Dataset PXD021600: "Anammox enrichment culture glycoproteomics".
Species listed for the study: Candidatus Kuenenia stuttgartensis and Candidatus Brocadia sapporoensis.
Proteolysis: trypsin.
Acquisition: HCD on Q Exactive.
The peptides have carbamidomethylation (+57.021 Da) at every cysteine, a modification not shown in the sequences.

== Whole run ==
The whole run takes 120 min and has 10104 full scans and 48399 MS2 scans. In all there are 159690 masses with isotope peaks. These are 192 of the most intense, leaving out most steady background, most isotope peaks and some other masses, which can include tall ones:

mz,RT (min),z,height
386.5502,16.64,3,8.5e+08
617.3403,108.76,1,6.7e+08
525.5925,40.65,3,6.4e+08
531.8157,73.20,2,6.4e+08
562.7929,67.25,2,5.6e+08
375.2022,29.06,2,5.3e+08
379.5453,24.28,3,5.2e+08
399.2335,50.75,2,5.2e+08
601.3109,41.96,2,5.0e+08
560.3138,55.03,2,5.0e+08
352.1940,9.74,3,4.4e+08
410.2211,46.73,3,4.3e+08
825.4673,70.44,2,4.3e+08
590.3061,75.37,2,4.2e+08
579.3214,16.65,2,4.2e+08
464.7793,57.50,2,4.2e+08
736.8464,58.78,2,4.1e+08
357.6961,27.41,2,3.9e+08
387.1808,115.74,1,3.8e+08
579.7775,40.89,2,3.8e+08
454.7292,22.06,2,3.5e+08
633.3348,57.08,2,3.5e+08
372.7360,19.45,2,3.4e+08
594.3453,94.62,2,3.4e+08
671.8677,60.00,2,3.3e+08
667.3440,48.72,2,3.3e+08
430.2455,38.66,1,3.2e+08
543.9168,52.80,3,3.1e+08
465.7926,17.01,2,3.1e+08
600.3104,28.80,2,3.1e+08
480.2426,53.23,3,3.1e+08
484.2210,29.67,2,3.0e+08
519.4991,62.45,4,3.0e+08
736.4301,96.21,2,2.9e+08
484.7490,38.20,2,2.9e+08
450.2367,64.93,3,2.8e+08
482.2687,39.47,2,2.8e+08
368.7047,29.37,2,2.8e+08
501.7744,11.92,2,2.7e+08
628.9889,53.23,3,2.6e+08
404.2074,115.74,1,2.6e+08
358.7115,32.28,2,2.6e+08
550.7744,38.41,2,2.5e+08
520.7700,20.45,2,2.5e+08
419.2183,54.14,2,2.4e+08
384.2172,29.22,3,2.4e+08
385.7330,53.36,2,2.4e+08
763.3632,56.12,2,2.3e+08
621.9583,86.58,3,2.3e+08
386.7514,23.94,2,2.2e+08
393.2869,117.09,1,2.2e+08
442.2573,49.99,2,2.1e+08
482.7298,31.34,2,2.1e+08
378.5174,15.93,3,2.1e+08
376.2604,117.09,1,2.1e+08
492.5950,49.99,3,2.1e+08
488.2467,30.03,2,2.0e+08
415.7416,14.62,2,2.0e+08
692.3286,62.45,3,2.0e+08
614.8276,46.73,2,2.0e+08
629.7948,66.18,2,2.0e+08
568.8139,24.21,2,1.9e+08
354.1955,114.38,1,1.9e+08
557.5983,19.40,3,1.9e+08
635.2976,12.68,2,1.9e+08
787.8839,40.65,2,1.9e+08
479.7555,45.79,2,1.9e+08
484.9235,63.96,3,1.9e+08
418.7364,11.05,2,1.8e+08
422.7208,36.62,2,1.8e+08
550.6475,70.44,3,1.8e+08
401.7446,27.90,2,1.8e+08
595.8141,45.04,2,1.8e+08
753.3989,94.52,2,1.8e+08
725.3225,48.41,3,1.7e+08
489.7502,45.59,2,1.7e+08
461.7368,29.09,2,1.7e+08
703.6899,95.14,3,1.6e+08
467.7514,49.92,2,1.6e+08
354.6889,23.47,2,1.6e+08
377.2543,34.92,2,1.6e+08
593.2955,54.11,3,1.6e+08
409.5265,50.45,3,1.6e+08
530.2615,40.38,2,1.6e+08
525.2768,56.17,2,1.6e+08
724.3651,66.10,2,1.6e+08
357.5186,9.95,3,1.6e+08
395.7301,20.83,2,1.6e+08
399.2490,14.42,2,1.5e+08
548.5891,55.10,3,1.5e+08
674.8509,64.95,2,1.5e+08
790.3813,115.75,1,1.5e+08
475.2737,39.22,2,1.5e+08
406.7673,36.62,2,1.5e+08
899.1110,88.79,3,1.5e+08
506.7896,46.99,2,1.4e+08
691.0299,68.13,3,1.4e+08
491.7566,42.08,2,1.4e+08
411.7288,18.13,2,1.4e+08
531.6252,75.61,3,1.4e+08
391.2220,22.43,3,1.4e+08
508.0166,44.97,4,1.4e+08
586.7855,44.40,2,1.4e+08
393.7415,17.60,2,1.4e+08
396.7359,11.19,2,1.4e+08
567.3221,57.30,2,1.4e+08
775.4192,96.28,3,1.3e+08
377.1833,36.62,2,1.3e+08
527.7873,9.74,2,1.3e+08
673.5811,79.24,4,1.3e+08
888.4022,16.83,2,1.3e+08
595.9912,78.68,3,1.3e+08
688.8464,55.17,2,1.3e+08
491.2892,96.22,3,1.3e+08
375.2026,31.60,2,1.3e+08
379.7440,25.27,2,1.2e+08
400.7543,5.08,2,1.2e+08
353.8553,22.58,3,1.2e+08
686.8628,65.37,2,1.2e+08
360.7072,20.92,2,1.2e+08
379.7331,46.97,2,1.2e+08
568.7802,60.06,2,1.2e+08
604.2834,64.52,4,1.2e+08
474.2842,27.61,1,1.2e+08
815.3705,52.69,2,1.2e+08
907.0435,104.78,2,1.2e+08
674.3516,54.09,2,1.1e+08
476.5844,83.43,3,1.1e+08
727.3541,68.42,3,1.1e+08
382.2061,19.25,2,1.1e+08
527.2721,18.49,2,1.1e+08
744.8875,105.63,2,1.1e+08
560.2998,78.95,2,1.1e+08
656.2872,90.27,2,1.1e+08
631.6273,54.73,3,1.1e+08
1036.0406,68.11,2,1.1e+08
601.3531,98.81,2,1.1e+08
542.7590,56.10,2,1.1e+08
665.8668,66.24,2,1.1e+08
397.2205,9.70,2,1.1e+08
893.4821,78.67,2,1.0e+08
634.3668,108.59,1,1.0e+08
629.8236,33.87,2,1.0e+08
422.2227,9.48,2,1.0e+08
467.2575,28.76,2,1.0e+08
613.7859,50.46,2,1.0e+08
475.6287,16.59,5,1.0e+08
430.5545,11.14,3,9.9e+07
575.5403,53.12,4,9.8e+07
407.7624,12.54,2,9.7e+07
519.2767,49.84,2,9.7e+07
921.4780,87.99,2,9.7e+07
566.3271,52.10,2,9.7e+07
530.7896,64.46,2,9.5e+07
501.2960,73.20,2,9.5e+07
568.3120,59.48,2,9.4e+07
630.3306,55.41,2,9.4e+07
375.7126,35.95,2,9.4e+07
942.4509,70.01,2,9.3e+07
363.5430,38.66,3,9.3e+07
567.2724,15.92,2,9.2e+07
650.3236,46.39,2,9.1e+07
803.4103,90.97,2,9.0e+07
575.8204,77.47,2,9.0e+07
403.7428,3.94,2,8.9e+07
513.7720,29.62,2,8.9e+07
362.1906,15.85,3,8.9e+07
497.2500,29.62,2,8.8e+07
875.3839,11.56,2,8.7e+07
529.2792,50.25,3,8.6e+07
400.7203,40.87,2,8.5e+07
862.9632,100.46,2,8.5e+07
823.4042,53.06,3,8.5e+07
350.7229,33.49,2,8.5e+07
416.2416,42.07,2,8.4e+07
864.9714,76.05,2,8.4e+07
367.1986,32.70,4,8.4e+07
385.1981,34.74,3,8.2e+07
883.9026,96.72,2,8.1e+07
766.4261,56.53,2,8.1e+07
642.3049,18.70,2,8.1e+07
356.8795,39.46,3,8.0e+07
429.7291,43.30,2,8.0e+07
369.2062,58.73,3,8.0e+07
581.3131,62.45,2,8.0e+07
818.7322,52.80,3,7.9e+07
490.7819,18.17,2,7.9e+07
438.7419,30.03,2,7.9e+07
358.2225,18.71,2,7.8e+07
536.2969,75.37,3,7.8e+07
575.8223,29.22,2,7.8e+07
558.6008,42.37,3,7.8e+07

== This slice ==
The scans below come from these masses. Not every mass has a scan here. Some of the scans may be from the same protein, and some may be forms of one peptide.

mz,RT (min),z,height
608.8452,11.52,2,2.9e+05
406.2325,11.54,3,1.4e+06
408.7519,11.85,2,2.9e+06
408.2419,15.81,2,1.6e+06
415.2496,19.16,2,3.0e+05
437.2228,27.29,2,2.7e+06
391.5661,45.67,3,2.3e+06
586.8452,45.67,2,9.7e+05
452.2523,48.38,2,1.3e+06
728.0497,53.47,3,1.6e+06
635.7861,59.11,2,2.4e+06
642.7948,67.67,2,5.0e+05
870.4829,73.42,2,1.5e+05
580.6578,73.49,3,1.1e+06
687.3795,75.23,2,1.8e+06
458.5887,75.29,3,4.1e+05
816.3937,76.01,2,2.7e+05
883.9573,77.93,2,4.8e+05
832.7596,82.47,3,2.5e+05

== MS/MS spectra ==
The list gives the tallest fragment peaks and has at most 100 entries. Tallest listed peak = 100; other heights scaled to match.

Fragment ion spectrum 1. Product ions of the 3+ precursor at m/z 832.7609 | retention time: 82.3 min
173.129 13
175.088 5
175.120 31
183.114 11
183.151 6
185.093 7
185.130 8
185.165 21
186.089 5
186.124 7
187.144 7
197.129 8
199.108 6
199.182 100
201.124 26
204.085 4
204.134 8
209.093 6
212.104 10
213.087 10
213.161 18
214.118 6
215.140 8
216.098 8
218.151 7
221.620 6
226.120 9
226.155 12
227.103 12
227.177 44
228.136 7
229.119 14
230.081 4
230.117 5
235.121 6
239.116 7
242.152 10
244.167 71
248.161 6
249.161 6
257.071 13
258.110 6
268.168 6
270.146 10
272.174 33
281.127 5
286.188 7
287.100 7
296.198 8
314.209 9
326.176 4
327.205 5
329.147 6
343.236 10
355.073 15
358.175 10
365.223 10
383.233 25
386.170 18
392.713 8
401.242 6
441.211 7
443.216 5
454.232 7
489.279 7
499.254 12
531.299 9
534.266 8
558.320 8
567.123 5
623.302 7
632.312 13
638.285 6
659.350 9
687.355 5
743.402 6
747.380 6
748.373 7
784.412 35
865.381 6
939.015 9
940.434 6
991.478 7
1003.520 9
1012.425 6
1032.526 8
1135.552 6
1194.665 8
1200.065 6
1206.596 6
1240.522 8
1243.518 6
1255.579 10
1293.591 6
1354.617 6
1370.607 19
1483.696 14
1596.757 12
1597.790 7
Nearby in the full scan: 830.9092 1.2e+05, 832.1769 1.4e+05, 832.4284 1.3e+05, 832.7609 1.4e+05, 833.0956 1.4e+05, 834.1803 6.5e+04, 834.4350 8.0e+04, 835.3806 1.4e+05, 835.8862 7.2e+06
Candidates, best first:
#1 IISSIGDNVIIDCGYKSEGMVPK via the M+1 peak (confident, 98%)
From: 30S ribosomal protein S1 (rpsA, Q1PZV8, Kuenenia stuttgartiensis)
What each peak is: 199.182 is a2; 244.167 is y2; 227.177 is b2; 383.233 is b4-H2O; 1370.607 is y12; 386.170 is int(GDNV); 1483.696 is y13; 226.155 is y2-H2O; 1255.579 is y11; 343.236 is y3; 314.209 is b3; 531.299 is y5; 296.198 is b3-H2O; 991.478 is y18^2; 287.100 is int(GDN); 329.147 is int(DNV); 401.242 is b4; 747.380 is y7; 327.205 is int(NVI)

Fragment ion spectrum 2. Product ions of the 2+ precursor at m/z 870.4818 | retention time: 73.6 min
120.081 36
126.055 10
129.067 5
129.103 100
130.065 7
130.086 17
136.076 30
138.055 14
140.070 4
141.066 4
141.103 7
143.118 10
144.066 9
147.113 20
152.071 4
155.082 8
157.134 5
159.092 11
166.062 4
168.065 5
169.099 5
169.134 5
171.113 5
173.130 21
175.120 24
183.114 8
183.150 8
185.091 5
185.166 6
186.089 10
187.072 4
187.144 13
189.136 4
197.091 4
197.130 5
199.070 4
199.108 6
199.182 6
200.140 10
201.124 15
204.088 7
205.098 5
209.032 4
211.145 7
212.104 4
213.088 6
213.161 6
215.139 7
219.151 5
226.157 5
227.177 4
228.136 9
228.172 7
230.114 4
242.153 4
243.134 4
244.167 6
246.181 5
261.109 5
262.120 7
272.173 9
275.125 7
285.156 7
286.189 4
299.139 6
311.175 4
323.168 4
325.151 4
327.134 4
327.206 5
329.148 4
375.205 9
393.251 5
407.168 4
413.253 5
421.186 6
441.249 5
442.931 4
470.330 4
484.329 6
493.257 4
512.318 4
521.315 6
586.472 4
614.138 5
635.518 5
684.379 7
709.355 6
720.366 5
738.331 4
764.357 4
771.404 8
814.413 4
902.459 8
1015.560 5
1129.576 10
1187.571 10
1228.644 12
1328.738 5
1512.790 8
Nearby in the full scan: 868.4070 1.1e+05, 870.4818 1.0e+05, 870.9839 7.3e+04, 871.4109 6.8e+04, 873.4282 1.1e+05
Candidates, best first:
#1 VKGQVVNIMSYGAFVK (confident, 99%)
From: 30S ribosomal protein S1 (rpsA, Q1PZV8, Kuenenia stuttgartiensis)
What each peak is: 129.103 is y1-H2O; 120.081 is imm(F); 136.076 is imm(Y); 147.113 is y1; 130.086 is y1-NH3; 1228.644 is y11; 1129.576 is y10; 375.205 is int(GAFV); 771.404 is y7; 1512.790 is y14; 902.459 is y8; 228.172 is b2; 684.379 is y6; 211.145 is b2-NH3; 285.156 is int(GQV); 484.329 is a5; 521.315 is y5; 393.251 is y3; 413.253 is b4; 441.249 is int(QVVN); 327.206 is int(QVV); 246.181 is y2; 512.318 is b5

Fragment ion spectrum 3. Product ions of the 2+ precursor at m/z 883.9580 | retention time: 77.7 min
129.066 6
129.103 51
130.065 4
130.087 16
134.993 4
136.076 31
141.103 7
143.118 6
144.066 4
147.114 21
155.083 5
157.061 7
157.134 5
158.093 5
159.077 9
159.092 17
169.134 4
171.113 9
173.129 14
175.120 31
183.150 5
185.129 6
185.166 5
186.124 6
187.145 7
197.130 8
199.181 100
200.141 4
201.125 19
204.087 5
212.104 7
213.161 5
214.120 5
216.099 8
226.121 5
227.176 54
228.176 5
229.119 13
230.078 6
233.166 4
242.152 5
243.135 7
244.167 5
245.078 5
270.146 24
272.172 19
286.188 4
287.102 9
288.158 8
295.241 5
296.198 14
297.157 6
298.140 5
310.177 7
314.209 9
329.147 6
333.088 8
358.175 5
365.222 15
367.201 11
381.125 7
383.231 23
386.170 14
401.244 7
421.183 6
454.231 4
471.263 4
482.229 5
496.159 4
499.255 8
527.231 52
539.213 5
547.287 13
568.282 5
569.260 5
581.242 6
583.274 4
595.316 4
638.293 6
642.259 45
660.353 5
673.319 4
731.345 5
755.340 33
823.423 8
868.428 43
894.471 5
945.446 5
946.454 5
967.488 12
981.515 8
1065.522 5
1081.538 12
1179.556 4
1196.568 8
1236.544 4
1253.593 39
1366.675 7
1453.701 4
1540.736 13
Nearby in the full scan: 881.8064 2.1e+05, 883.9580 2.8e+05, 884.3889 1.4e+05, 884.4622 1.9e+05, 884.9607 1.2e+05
Candidates, best first:
#1 IISSIGDNVIIDCGYK (confident, 99%)
From: 30S ribosomal protein S1 (rpsA, Q1PZV8, Kuenenia stuttgartiensis)
What each peak is: 199.181 is a2; 227.176 is b2; 527.231 is y4; 129.103 is y1-H2O; 642.259 is y5; 868.428 is y7; 1253.593 is y11; 755.340 is y6; 136.076 is imm(Y); 270.146 is int(ISS-H2O); 383.231 is b4-H2O; 147.114 is y1; 201.125 is int(IS); 130.087 is y1-NH3; 173.129 is int(IS-CO); 386.170 is int(GDNV); 296.198 is b3-H2O; 229.119 is int(ID); 1540.736 is y14; 1081.538 is y9; 967.488 is y8; 367.201 is y3; 287.102 is int(GDN); 314.209 is b3; 171.113 is int(IG); 333.088 is int(DCG); 288.158 is int(ISS); 1196.568 is y10; 310.177 is y2; 401.244 is b4; 1366.675 is y12; 381.125 is int(CGY); 329.147 is int(DNV); 230.078 is int(DN); 143.118 is int(IG-CO); 186.124 is int(NV-CO); 213.161 is int(VI); 185.166 is int(VI-CO); 214.120 is int(NV); 1453.701 is y13

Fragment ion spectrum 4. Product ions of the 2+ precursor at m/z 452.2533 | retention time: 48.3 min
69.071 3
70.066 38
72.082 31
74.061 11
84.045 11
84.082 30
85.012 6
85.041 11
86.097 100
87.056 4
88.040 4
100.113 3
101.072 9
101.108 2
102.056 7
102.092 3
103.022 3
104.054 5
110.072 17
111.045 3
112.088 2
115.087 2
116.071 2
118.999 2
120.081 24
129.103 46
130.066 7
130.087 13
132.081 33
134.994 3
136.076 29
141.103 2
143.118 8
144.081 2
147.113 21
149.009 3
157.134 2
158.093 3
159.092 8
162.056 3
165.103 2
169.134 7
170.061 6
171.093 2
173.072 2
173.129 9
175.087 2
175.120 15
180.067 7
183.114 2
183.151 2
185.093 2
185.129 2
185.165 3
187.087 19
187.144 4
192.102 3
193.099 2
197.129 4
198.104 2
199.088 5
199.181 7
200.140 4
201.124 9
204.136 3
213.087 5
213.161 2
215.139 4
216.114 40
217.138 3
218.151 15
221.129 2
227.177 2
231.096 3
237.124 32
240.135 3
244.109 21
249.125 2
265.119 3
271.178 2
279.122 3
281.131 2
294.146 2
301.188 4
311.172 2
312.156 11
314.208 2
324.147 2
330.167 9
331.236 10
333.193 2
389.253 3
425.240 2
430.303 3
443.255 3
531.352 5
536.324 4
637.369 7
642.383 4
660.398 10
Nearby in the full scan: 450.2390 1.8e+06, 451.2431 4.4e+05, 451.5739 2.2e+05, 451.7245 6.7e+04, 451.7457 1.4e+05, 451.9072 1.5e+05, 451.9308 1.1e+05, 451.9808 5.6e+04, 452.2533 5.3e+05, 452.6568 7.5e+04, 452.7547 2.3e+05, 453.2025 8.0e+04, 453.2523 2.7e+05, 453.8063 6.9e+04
Candidates, best first:
#1 GWETVIAK (confident, 99%)
From: 30S ribosomal protein S1 (rpsA, Q1PZV8, Kuenenia stuttgartiensis)
What each peak is: 86.097 is imm(L/I); 129.103 is y1-H2O; 216.114 is a2; 72.082 is imm(V); 84.082 is imm(K-NH3); 147.113 is y1; 244.109 is b2; 218.151 is y2; 130.087 is y1-NH3; 74.061 is imm(T); 312.156 is int(ETV-H2O); 84.045 is imm(E-H2O); 660.398 is y6; 331.236 is y3; 330.167 is int(ETV); 201.124 is y2-NH3; 159.092 is imm(W); 102.056 is imm(E); 531.352 is y5; 200.140 is y2-H2O; 642.383 is y6-H2O; 443.255 is int(ETVI); 430.303 is y4; 314.208 is y3-NH3; 101.108 is imm(K)

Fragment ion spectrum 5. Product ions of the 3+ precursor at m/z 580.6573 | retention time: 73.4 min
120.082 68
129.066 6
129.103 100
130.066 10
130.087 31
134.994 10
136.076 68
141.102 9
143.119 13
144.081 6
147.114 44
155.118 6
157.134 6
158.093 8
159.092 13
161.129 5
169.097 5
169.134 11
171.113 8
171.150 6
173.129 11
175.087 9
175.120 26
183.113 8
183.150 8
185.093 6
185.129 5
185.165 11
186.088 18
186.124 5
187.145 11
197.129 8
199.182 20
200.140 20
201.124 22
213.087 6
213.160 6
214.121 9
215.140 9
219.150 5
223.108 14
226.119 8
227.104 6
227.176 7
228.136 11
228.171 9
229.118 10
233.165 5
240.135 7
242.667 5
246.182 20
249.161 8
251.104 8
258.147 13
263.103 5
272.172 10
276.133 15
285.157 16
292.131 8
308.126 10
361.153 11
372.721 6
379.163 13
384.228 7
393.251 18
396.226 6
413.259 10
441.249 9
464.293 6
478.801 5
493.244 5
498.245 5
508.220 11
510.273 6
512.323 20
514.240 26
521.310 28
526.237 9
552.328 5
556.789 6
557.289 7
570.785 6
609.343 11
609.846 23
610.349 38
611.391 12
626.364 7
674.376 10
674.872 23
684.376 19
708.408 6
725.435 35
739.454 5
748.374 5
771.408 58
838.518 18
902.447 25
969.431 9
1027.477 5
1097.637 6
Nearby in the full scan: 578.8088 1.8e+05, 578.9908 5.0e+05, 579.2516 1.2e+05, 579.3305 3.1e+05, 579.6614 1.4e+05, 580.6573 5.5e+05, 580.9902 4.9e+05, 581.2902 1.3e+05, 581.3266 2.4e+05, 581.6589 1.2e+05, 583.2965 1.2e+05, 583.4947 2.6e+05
The same neutral mass as scan 2, in a different charge state and at about the same time. Shared peaks include scan 2's b5, y1, y2, y3, y5, y6, y7 and y8.
Candidates, best first:
#1 VKGQVVNIMSYGAFVK (confident, 99%)
From: 30S ribosomal protein S1 (rpsA, Q1PZV8, Kuenenia stuttgartiensis)
What each peak is: 129.103 is y1-H2O; 136.076 is imm(Y); 120.082 is imm(F); 771.408 is y7; 147.114 is y1; 725.435 is b7; 130.087 is y1-NH3; 521.310 is y5; 902.447 is y8; 512.323 is b5; 246.182 is y2; 684.376 is y6; 393.251 is y3; 838.518 is b8; 285.157 is int(GQV); 379.163 is int(SYGA); 611.391 is b6; 308.126 is int(SYG); 441.249 is int(QVVN); 228.171 is b2; 197.129 is y3^2; 292.131 is int(YGA); 384.228 is int(GQVV); 464.293 is y4; 708.408 is b7-NH3; 396.226 is b4-NH3

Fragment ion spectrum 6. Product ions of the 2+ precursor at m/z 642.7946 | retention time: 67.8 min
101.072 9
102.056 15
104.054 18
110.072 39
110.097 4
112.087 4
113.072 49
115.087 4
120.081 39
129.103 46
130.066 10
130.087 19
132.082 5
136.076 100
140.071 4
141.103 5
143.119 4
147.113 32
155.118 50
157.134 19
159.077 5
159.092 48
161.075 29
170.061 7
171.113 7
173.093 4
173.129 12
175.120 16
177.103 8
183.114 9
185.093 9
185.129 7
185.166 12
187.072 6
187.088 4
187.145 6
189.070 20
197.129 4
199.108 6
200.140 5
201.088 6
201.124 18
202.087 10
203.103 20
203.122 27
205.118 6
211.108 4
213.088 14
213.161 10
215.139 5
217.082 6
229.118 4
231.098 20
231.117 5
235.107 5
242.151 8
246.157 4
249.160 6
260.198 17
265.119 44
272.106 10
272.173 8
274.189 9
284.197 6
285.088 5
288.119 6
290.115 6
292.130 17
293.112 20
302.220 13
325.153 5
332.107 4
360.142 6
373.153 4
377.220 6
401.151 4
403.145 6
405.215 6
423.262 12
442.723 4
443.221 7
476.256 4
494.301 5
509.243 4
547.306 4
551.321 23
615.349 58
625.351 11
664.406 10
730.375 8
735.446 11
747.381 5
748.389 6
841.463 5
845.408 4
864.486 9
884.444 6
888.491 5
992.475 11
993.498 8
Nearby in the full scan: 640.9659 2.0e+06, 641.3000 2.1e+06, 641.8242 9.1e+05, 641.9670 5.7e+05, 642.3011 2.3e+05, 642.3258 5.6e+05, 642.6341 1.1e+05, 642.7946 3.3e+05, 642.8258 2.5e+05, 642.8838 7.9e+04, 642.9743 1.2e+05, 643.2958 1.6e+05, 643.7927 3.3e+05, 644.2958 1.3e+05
Candidates, best first:
#1 YEFDDPSE(+14.02)IR (unlikely, 35%)
#2 something unlisted (likely, 65%)
From: 30S ribosomal protein S1 (rpsA, Q1PZV8, Kuenenia stuttgartiensis), if the peptide is right
What each peak is: 136.076 is imm(Y); 615.349 is y5; 265.119 is a2; 120.081 is imm(F); 293.112 is b2; 175.120 is y1; 102.056 is imm(E); 992.475 is y8; 730.375 is y6; 845.408 is y7; 112.087 is imm(R-NH3)

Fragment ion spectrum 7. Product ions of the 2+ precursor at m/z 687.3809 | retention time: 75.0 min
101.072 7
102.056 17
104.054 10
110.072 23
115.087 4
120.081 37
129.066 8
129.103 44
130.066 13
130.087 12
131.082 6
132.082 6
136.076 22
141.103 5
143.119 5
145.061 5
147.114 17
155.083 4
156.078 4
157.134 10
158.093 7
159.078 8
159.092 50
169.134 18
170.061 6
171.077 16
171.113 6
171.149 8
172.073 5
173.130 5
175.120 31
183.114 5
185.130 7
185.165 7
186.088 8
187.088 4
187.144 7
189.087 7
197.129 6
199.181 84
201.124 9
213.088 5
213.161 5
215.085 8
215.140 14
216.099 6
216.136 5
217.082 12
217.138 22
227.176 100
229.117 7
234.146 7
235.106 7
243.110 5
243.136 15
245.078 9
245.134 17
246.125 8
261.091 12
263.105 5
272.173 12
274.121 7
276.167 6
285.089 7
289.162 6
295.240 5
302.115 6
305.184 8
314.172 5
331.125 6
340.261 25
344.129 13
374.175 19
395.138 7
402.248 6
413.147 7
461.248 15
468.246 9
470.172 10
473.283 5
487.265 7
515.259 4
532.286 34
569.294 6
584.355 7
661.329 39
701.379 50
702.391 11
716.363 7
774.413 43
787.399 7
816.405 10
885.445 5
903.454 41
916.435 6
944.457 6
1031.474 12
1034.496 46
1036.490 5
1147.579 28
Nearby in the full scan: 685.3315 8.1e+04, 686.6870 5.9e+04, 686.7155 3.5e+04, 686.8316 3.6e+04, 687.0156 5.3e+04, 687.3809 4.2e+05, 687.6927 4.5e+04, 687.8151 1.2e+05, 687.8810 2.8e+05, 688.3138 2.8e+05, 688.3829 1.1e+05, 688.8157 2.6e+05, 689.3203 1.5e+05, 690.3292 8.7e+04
Candidates, best first:
#1 LLLMEIEAGQTR (confident, 99%)
From: 30S ribosomal protein S1 (rpsA, Q1PZV8, Kuenenia stuttgartiensis)
What each peak is: 227.176 is b2; 199.181 is a2; 1034.496 is y9; 774.413 is y7; 903.454 is y8; 661.329 is y6; 532.286 is y5; 175.120 is y1; 1147.579 is y10; 340.261 is b3; 374.175 is int(LME); 102.056 is imm(E); 461.248 is y4; 104.054 is imm(M); 101.072 is imm(Q); 158.093 is y1-NH3; 276.167 is y2; 314.172 is int(IEA); 885.445 is y8-H2O; 515.259 is y5-NH3
Likely co-fragmented peptide: ASWDEAFTYASK, charge 2, m/z 688.32; its peaks: 147.114 is y1; 159.078 is b2; 234.146 is y2; 305.184 is y3; 468.246 is y4; 569.294 is y5; 716.363 is y6; 787.399 is y7; 1031.474 is y9

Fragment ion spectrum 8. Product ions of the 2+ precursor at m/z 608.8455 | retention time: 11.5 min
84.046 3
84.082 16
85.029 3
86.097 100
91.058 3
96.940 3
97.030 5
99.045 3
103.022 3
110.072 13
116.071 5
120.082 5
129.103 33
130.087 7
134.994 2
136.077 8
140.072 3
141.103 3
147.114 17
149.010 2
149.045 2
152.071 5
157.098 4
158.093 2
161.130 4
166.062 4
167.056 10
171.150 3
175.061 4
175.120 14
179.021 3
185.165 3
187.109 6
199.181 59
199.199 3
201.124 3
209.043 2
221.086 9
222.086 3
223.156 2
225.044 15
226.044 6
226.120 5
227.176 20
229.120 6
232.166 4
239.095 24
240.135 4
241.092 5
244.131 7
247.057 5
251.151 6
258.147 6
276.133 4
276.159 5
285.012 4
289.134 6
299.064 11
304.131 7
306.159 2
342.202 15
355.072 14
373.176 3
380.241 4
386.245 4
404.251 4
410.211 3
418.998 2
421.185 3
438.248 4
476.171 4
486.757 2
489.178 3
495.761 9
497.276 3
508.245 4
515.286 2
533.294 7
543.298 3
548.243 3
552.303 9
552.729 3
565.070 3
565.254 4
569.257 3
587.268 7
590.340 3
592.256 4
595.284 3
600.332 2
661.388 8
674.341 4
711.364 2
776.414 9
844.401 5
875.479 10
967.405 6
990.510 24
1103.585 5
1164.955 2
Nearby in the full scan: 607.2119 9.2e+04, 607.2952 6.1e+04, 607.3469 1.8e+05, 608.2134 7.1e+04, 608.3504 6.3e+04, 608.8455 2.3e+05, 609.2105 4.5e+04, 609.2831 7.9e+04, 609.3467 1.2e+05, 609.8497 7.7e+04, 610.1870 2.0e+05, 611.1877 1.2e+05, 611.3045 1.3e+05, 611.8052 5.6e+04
Candidates, best first:
#1 ILDVDKEKEK (confident, 99%)
From: 30S ribosomal protein S1 (rpsA, Q1PZV8, Kuenenia stuttgartiensis)
What each peak is: 86.097 is imm(L/I); 199.181 is a2; 129.103 is y1-H2O; 990.510 is y8; 227.176 is b2; 147.114 is y1; 84.082 is imm(K-NH3); 342.202 is b3; 875.479 is y7; 552.303 is y9^2; 776.414 is y6; 495.761 is y8^2; 661.388 is y5; 244.131 is int(DK); 130.087 is y1-NH3; 533.294 is y4; 258.147 is y2-H2O; 229.120 is int(LD); 1103.585 is y9; 276.159 is y2; 404.251 is y3; 438.248 is y7^2; 386.245 is y3-H2O; 543.298 is y9-H2O^2; 201.124 is int(LD-CO); 84.046 is imm(E-H2O); 515.286 is y4-H2O; 486.757 is y8-H2O^2; 600.332 is precursor-NH3^2

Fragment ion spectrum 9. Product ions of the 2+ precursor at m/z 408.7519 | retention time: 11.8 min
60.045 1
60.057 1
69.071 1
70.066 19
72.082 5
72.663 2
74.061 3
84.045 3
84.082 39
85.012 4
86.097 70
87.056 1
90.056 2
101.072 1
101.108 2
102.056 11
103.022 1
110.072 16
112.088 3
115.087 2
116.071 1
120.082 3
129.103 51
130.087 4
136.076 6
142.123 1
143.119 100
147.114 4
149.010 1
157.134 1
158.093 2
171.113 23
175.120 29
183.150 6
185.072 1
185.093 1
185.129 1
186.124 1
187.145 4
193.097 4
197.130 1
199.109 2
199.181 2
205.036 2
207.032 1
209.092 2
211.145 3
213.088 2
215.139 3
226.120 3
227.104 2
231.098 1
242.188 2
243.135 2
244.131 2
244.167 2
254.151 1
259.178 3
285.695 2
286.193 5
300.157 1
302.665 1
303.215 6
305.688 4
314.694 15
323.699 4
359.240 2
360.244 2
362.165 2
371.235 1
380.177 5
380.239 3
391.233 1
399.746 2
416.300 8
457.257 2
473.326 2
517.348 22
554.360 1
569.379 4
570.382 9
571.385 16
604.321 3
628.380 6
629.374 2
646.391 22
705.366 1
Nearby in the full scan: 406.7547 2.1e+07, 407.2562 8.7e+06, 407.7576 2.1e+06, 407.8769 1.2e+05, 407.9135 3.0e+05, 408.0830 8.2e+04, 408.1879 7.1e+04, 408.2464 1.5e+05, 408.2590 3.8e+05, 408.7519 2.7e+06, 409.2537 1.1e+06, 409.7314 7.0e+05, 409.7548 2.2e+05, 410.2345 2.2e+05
Candidates, best first:
#1 GLETLKR (confident, 99%)
From: 30S ribosomal protein S1 (rpsA, Q1PZV8, Kuenenia stuttgartiensis)
What each peak is: 143.119 is a2; 86.097 is imm(L/I); 84.082 is imm(K-NH3); 175.120 is y1; 171.113 is b2; 517.348 is y4; 646.391 is y5; 314.694 is y5-H2O^2; 102.056 is imm(E); 416.300 is y3; 628.380 is y5-H2O; 303.215 is y2; 323.699 is y5^2; 187.145 is int(TL-CO); 215.139 is int(TL); 84.045 is imm(E-H2O); 112.088 is imm(R-NH3); 259.178 is y4^2; 74.061 is imm(T); 380.239 is y6^2; 213.088 is int(ET-H2O); 101.108 is imm(K); 158.093 is y1-NH3; 242.188 is int(LK); 399.746 is precursor-H2O^2; 243.135 is int(LE); 231.098 is int(ET); 300.157 is b3; 197.130 is int(TL-H2O); 371.235 is y6-H2O^2

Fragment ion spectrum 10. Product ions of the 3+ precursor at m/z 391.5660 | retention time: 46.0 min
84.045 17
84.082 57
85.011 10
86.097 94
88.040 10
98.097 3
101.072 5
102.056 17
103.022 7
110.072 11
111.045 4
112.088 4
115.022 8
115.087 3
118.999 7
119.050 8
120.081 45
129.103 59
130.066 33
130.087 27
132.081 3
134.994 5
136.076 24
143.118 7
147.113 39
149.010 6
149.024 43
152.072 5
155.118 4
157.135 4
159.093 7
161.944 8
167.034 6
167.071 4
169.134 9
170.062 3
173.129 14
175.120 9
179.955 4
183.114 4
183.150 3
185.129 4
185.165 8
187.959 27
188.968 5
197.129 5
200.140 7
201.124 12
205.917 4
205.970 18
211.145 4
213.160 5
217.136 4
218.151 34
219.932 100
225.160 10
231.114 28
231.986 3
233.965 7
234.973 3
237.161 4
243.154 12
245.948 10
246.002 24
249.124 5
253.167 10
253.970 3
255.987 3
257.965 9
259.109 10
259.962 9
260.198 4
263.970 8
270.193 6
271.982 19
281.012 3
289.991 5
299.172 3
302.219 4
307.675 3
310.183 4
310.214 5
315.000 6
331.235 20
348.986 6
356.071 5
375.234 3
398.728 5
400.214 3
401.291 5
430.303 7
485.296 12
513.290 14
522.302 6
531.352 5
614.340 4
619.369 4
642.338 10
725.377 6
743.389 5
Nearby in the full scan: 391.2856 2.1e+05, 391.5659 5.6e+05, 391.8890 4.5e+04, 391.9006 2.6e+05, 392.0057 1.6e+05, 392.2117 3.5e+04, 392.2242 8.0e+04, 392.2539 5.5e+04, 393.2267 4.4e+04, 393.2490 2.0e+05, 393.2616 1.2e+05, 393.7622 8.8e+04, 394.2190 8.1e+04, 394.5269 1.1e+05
Compared with scan 4, this peptide measures about 269.18 Da heavier. The peaks in common include scan 4's y1, y2, y3, y4 and y5. Shifted by that mass: that scan's b2 to 513.290 (b4 here).
Candidates, best first:
#1 IRGWETVIAK (confident, 99%)
From: 30S ribosomal protein S1 (rpsA, Q1PZV8, Kuenenia stuttgartiensis)
What each peak is: 86.097 is imm(L/I); 129.103 is y1-H2O; 84.082 is imm(K-NH3); 147.113 is y1; 218.151 is y2; 130.087 is y1-NH3; 331.235 is y3; 102.056 is imm(E); 84.045 is imm(E-H2O); 513.290 is b4; 485.296 is a4; 201.124 is y2-NH3; 642.338 is b5; 253.167 is b2-NH3; 200.140 is y2-H2O; 430.303 is y4; 159.093 is imm(W); 270.193 is b2; 725.377 is b6-H2O; 743.389 is b6; 531.352 is y5; 614.340 is a5; 112.088 is imm(R-NH3)

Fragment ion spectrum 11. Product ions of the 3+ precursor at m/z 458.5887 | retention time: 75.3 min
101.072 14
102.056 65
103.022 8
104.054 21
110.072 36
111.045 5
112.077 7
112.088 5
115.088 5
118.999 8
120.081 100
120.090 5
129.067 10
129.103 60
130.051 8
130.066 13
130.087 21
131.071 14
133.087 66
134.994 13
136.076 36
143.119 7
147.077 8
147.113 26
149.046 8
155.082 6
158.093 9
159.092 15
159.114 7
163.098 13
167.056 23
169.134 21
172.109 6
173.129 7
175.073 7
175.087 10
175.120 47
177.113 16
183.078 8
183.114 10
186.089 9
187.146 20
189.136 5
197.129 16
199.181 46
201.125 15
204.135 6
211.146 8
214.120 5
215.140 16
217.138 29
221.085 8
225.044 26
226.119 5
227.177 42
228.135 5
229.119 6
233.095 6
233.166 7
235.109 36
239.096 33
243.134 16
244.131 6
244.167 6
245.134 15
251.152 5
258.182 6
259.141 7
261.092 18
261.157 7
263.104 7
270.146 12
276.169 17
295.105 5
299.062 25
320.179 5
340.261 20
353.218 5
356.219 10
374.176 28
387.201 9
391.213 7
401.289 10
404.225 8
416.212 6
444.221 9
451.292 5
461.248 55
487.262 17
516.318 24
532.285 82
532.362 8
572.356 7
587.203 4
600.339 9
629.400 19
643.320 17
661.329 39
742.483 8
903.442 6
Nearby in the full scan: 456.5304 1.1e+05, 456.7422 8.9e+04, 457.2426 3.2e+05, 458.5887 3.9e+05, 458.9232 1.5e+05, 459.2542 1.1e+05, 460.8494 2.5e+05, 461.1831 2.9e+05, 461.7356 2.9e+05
The same neutral mass as scan 7, in a different charge state and at about the same time. Shared peaks include scan 7's b2, b3, y1, y2, y4, y5 and y6.
Candidates, best first:
#1 LLLMEIEAGQTR (confident, 99%)
From: 30S ribosomal protein S1 (rpsA, Q1PZV8, Kuenenia stuttgartiensis)
What each peak is: 532.285 is y5; 102.056 is imm(E); 461.248 is y4; 175.120 is y1; 199.181 is a2; 227.177 is b2; 661.329 is y6; 374.176 is int(LME); 104.054 is imm(M); 340.261 is b3; 643.320 is y6-H2O; 487.262 is int(LLME); 276.169 is y2; 101.072 is imm(Q); 158.093 is y1-NH3; 600.339 is b5; 444.221 is y4-NH3; 387.201 is y3-NH3; 404.225 is y3; 259.141 is y2-NH3; 112.088 is imm(R-NH3)

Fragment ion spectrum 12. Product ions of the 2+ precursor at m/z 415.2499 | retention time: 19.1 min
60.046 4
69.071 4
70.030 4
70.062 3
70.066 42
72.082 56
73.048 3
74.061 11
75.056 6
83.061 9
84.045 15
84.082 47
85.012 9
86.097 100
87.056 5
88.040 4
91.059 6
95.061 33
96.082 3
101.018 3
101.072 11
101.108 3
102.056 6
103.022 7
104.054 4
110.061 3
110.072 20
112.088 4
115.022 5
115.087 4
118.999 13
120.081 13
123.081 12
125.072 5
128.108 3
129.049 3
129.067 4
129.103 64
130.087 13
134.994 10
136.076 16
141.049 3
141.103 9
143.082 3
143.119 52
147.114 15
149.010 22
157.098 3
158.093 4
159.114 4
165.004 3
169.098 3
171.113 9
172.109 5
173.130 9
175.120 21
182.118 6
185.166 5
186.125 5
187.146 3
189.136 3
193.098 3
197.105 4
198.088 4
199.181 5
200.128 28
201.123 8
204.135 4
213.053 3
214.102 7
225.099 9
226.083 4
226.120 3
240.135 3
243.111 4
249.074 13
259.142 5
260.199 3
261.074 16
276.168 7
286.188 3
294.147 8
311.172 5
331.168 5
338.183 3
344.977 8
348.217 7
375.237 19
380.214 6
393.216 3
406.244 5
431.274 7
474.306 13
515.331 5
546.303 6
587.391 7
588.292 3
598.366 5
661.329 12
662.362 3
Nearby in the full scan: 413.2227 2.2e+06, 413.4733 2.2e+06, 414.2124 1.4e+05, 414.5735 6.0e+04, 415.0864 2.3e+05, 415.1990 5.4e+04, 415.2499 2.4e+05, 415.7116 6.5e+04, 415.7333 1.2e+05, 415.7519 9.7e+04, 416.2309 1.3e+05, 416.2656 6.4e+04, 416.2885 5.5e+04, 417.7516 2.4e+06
Candidates, best first:
#1 QNIVVSR(+14.02) (likely, 65%)
#2 something unlisted (unlikely, 35%)
From: 30S ribosomal protein S1 (rpsA, Q1PZV8, Kuenenia stuttgartiensis), if the peptide is right
What each peak is: 86.097 is imm(L/I); 72.082 is imm(V); 375.237 is y3; 84.045 is imm(Q-NH3); 474.306 is y4; 101.072 is a1; 225.099 is b2-H2O; 276.168 is y2; 587.391 is y5; 87.056 is imm(N); 406.244 is precursor-H2O^2; 172.109 is y1-NH3; 259.142 is y2-NH3; 226.083 is b2-NH3; 243.111 is b2; 60.046 is imm(S); 189.136 is y1; 338.183 is b3-H2O

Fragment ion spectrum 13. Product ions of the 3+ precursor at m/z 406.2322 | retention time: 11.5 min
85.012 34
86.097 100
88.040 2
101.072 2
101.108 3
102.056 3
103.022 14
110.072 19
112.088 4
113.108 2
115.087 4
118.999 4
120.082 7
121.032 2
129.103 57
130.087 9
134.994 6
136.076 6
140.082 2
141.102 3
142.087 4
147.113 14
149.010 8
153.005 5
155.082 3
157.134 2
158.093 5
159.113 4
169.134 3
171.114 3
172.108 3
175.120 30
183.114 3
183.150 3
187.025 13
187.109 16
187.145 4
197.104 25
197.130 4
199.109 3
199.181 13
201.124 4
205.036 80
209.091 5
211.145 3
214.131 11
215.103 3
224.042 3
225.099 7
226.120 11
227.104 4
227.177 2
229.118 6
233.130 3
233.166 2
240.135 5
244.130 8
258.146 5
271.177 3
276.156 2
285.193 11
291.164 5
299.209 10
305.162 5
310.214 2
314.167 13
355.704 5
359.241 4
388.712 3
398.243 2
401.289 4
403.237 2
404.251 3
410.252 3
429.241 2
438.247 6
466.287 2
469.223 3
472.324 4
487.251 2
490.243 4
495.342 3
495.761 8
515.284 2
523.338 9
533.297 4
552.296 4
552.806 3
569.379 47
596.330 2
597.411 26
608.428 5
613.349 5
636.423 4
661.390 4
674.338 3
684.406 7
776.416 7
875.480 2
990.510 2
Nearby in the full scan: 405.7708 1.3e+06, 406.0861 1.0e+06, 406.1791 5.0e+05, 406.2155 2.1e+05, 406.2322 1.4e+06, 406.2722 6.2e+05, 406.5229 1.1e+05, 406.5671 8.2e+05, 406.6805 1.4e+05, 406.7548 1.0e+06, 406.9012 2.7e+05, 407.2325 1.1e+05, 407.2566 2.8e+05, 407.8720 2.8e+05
The same neutral mass as scan 8, in a different charge state and at about the same time. Recurring here: scan 8's y4, y5, y6, y7, y7^2, y8, y8^2 and y9^2.
Candidates, best first:
#1 ILDVDKEKEK (confident, 99%)
From: 30S ribosomal protein S1 (rpsA, Q1PZV8, Kuenenia stuttgartiensis)
What each peak is: 86.097 is imm(L/I); 129.103 is y1-H2O; 147.113 is y1; 199.181 is a2; 130.087 is y1-NH3; 495.761 is y8^2; 776.416 is y6; 438.247 is y7^2; 258.146 is y2-H2O; 552.296 is y9^2; 533.297 is y4; 661.390 is y5; 388.712 is y6^2; 404.251 is y3; 102.056 is imm(E); 101.108 is imm(K); 88.040 is imm(D); 429.241 is y7-H2O^2; 276.156 is y2; 875.480 is y7; 990.510 is y8; 227.177 is b2; 487.251 is y8-NH3^2; 515.284 is y4-H2O
Likely co-fragmented peptide: KDPLLAR, charge 2, m/z 406.75; its peaks: 175.120 is y1; 244.130 is b2; 359.241 is y3; 472.324 is y4; 569.379 is y5; 684.406 is y6

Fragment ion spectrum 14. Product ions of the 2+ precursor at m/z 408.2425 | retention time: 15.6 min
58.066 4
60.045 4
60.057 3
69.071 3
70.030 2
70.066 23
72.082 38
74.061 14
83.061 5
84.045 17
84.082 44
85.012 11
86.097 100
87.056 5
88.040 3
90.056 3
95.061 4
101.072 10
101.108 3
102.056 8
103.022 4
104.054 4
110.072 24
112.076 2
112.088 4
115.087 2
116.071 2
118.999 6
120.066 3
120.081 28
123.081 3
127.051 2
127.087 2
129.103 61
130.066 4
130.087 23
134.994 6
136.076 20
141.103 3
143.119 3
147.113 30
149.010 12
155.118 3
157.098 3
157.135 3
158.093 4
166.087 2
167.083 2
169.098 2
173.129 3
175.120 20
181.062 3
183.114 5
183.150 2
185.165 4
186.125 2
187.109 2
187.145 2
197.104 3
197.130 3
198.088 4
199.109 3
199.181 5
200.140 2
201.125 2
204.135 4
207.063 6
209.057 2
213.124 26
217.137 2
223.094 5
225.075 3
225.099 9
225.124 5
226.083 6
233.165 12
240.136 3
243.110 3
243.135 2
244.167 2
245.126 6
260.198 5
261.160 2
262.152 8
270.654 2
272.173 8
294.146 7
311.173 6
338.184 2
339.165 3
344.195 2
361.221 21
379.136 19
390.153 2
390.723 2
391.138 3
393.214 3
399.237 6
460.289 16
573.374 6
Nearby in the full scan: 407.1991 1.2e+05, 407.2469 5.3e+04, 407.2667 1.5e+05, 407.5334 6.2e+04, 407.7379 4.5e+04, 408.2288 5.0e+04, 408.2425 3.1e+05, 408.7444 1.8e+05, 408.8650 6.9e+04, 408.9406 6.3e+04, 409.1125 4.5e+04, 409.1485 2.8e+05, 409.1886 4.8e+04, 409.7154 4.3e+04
Candidates, best first:
#1 QNIVVSR (confident, 98%)
From: 30S ribosomal protein S1 (rpsA, Q1PZV8, Kuenenia stuttgartiensis)
What each peak is: 86.097 is imm(L/I); 72.082 is imm(V); 361.221 is y3; 175.120 is y1; 84.045 is imm(Q-NH3); 460.289 is y4; 101.072 is a1; 225.099 is b2-H2O; 262.152 is y2; 573.374 is y5; 399.237 is precursor-H2O^2; 226.083 is b2-NH3; 245.126 is y2-NH3; 87.056 is imm(N); 158.093 is y1-NH3; 60.045 is imm(S); 112.088 is imm(R-NH3); 339.165 is b3-NH3; 243.110 is b2; 344.195 is y3-NH3; 338.184 is b3-H2O

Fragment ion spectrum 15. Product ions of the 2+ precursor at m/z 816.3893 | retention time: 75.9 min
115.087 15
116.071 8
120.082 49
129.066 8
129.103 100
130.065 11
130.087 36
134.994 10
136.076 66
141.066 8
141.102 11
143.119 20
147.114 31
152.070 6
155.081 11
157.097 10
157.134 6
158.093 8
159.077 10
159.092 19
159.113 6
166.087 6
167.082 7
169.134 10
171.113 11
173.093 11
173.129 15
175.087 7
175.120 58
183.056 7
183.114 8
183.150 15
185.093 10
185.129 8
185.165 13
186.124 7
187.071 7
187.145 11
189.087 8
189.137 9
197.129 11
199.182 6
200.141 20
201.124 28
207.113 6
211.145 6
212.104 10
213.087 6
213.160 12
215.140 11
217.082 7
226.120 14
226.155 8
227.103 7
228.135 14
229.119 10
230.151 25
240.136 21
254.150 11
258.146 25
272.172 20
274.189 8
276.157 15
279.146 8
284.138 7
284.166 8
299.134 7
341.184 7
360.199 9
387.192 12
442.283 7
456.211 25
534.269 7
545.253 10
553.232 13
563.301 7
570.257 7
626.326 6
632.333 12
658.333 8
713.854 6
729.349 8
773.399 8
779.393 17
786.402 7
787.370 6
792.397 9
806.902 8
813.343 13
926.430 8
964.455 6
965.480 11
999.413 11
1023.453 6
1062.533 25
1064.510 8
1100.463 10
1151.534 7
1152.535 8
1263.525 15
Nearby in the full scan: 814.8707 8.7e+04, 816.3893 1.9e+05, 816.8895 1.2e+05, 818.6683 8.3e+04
Candidates, best first:
#1 (-17.03)-QKTDNPWFNIEEK (confident, 99%)
From: 30S ribosomal protein S1 (rpsA, Q1PZV8, Kuenenia stuttgartiensis)
What each peak is: 129.103 is y1-H2O; 120.082 is imm(F); 130.087 is y1-NH3; 147.114 is y1; 258.146 is y2-H2O; 456.211 is b4; 1062.533 is y8; 240.136 is b2; 159.092 is imm(W); 779.393 is y6; 276.157 is y2; 553.232 is b5-NH3; 387.192 is y3-H2O; 632.333 is y5; 965.480 is y7; 545.253 is int(NPWF); 570.257 is b5; 341.184 is b3

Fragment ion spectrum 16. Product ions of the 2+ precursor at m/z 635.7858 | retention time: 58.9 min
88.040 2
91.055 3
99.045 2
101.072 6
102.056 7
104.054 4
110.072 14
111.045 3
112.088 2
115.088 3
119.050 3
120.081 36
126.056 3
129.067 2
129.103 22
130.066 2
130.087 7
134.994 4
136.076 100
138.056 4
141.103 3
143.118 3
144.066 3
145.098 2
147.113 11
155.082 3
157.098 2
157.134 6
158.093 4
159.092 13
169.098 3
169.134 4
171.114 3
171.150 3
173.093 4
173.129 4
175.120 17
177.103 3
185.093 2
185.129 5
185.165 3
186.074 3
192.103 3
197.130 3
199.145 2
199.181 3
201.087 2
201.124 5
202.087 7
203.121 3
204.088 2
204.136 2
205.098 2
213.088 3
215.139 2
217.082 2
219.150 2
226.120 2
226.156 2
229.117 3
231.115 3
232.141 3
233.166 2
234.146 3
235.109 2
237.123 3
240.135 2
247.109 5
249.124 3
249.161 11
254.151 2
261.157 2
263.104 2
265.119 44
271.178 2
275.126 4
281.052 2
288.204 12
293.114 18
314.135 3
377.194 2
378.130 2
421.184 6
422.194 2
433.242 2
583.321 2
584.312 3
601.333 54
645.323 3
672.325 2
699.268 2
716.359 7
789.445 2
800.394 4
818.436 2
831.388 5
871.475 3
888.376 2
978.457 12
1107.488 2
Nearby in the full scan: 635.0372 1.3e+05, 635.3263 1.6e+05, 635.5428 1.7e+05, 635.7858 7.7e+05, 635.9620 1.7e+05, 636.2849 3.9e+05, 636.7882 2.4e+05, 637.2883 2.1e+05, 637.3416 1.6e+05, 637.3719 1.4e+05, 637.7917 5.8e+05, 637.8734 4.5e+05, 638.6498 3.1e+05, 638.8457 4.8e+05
Candidates, best first:
#1 YEFDDPSEIR (confident, 99%)
From: 30S ribosomal protein S1 (rpsA, Q1PZV8, Kuenenia stuttgartiensis)
What each peak is: 136.076 is imm(Y); 601.333 is y5; 265.119 is a2; 120.081 is imm(F); 293.114 is b2; 175.120 is y1; 978.457 is y8; 288.204 is y2; 716.359 is y6; 102.056 is imm(E); 831.388 is y7; 158.093 is y1-NH3; 314.135 is int(PSE); 584.312 is y5-NH3; 213.088 is int(DP); 88.040 is imm(D); 185.093 is int(PS); 271.178 is y2-NH3; 157.098 is int(PS-CO); 217.082 is int(SE); 263.104 is int(FD); 112.088 is imm(R-NH3); 235.109 is int(FD-CO); 378.130 is int(FDD); 583.321 is y5-H2O

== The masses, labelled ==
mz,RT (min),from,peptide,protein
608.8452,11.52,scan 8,ILDVDKEKEK,rpsA
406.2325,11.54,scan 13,ILDVDKEKEK,rpsA
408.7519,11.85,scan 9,GLETLKR,rpsA
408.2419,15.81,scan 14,QNIVVSR,rpsA
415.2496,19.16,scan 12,QNIVVSR(+14.02) (uncertain),"rpsA, if the peptide is right"
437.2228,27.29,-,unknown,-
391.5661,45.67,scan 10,IRGWETVIAK,rpsA
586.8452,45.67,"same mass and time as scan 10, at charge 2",IRGWETVIAK,rpsA
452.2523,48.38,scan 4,GWETVIAK,rpsA
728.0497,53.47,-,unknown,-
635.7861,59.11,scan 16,YEFDDPSEIR,rpsA
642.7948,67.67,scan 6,YEFDDPSE(+14.02)IR (only a guess),"rpsA, if the peptide is right"
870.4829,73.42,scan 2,VKGQVVNIMSYGAFVK,rpsA
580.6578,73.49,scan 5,VKGQVVNIMSYGAFVK,rpsA
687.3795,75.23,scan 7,LLLMEIEAGQTR,rpsA
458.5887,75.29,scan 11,LLLMEIEAGQTR,rpsA
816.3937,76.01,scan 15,(-17.03)-QKTDNPWFNIEEK,rpsA
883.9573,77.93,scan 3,IISSIGDNVIIDCGYK,rpsA
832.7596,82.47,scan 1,IISSIGDNVIIDCGYKSEGMVPK via the M+1 peak,rpsA

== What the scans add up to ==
- Scans 1, 2, 3, 4, 5, 7, 8, 9, 10, 11, 13, 14, 15 and 16: 11 peptides of 30S ribosomal protein S1 (rpsA, Q1PZV8, Kuenenia stuttgartiensis). These scans cover residues 2-8, 59-91, 120-129, 191-197, 211-222, 272-281, 288-300 and 307-322 of its 584 residues. Scans 6 and 12 may belong here too.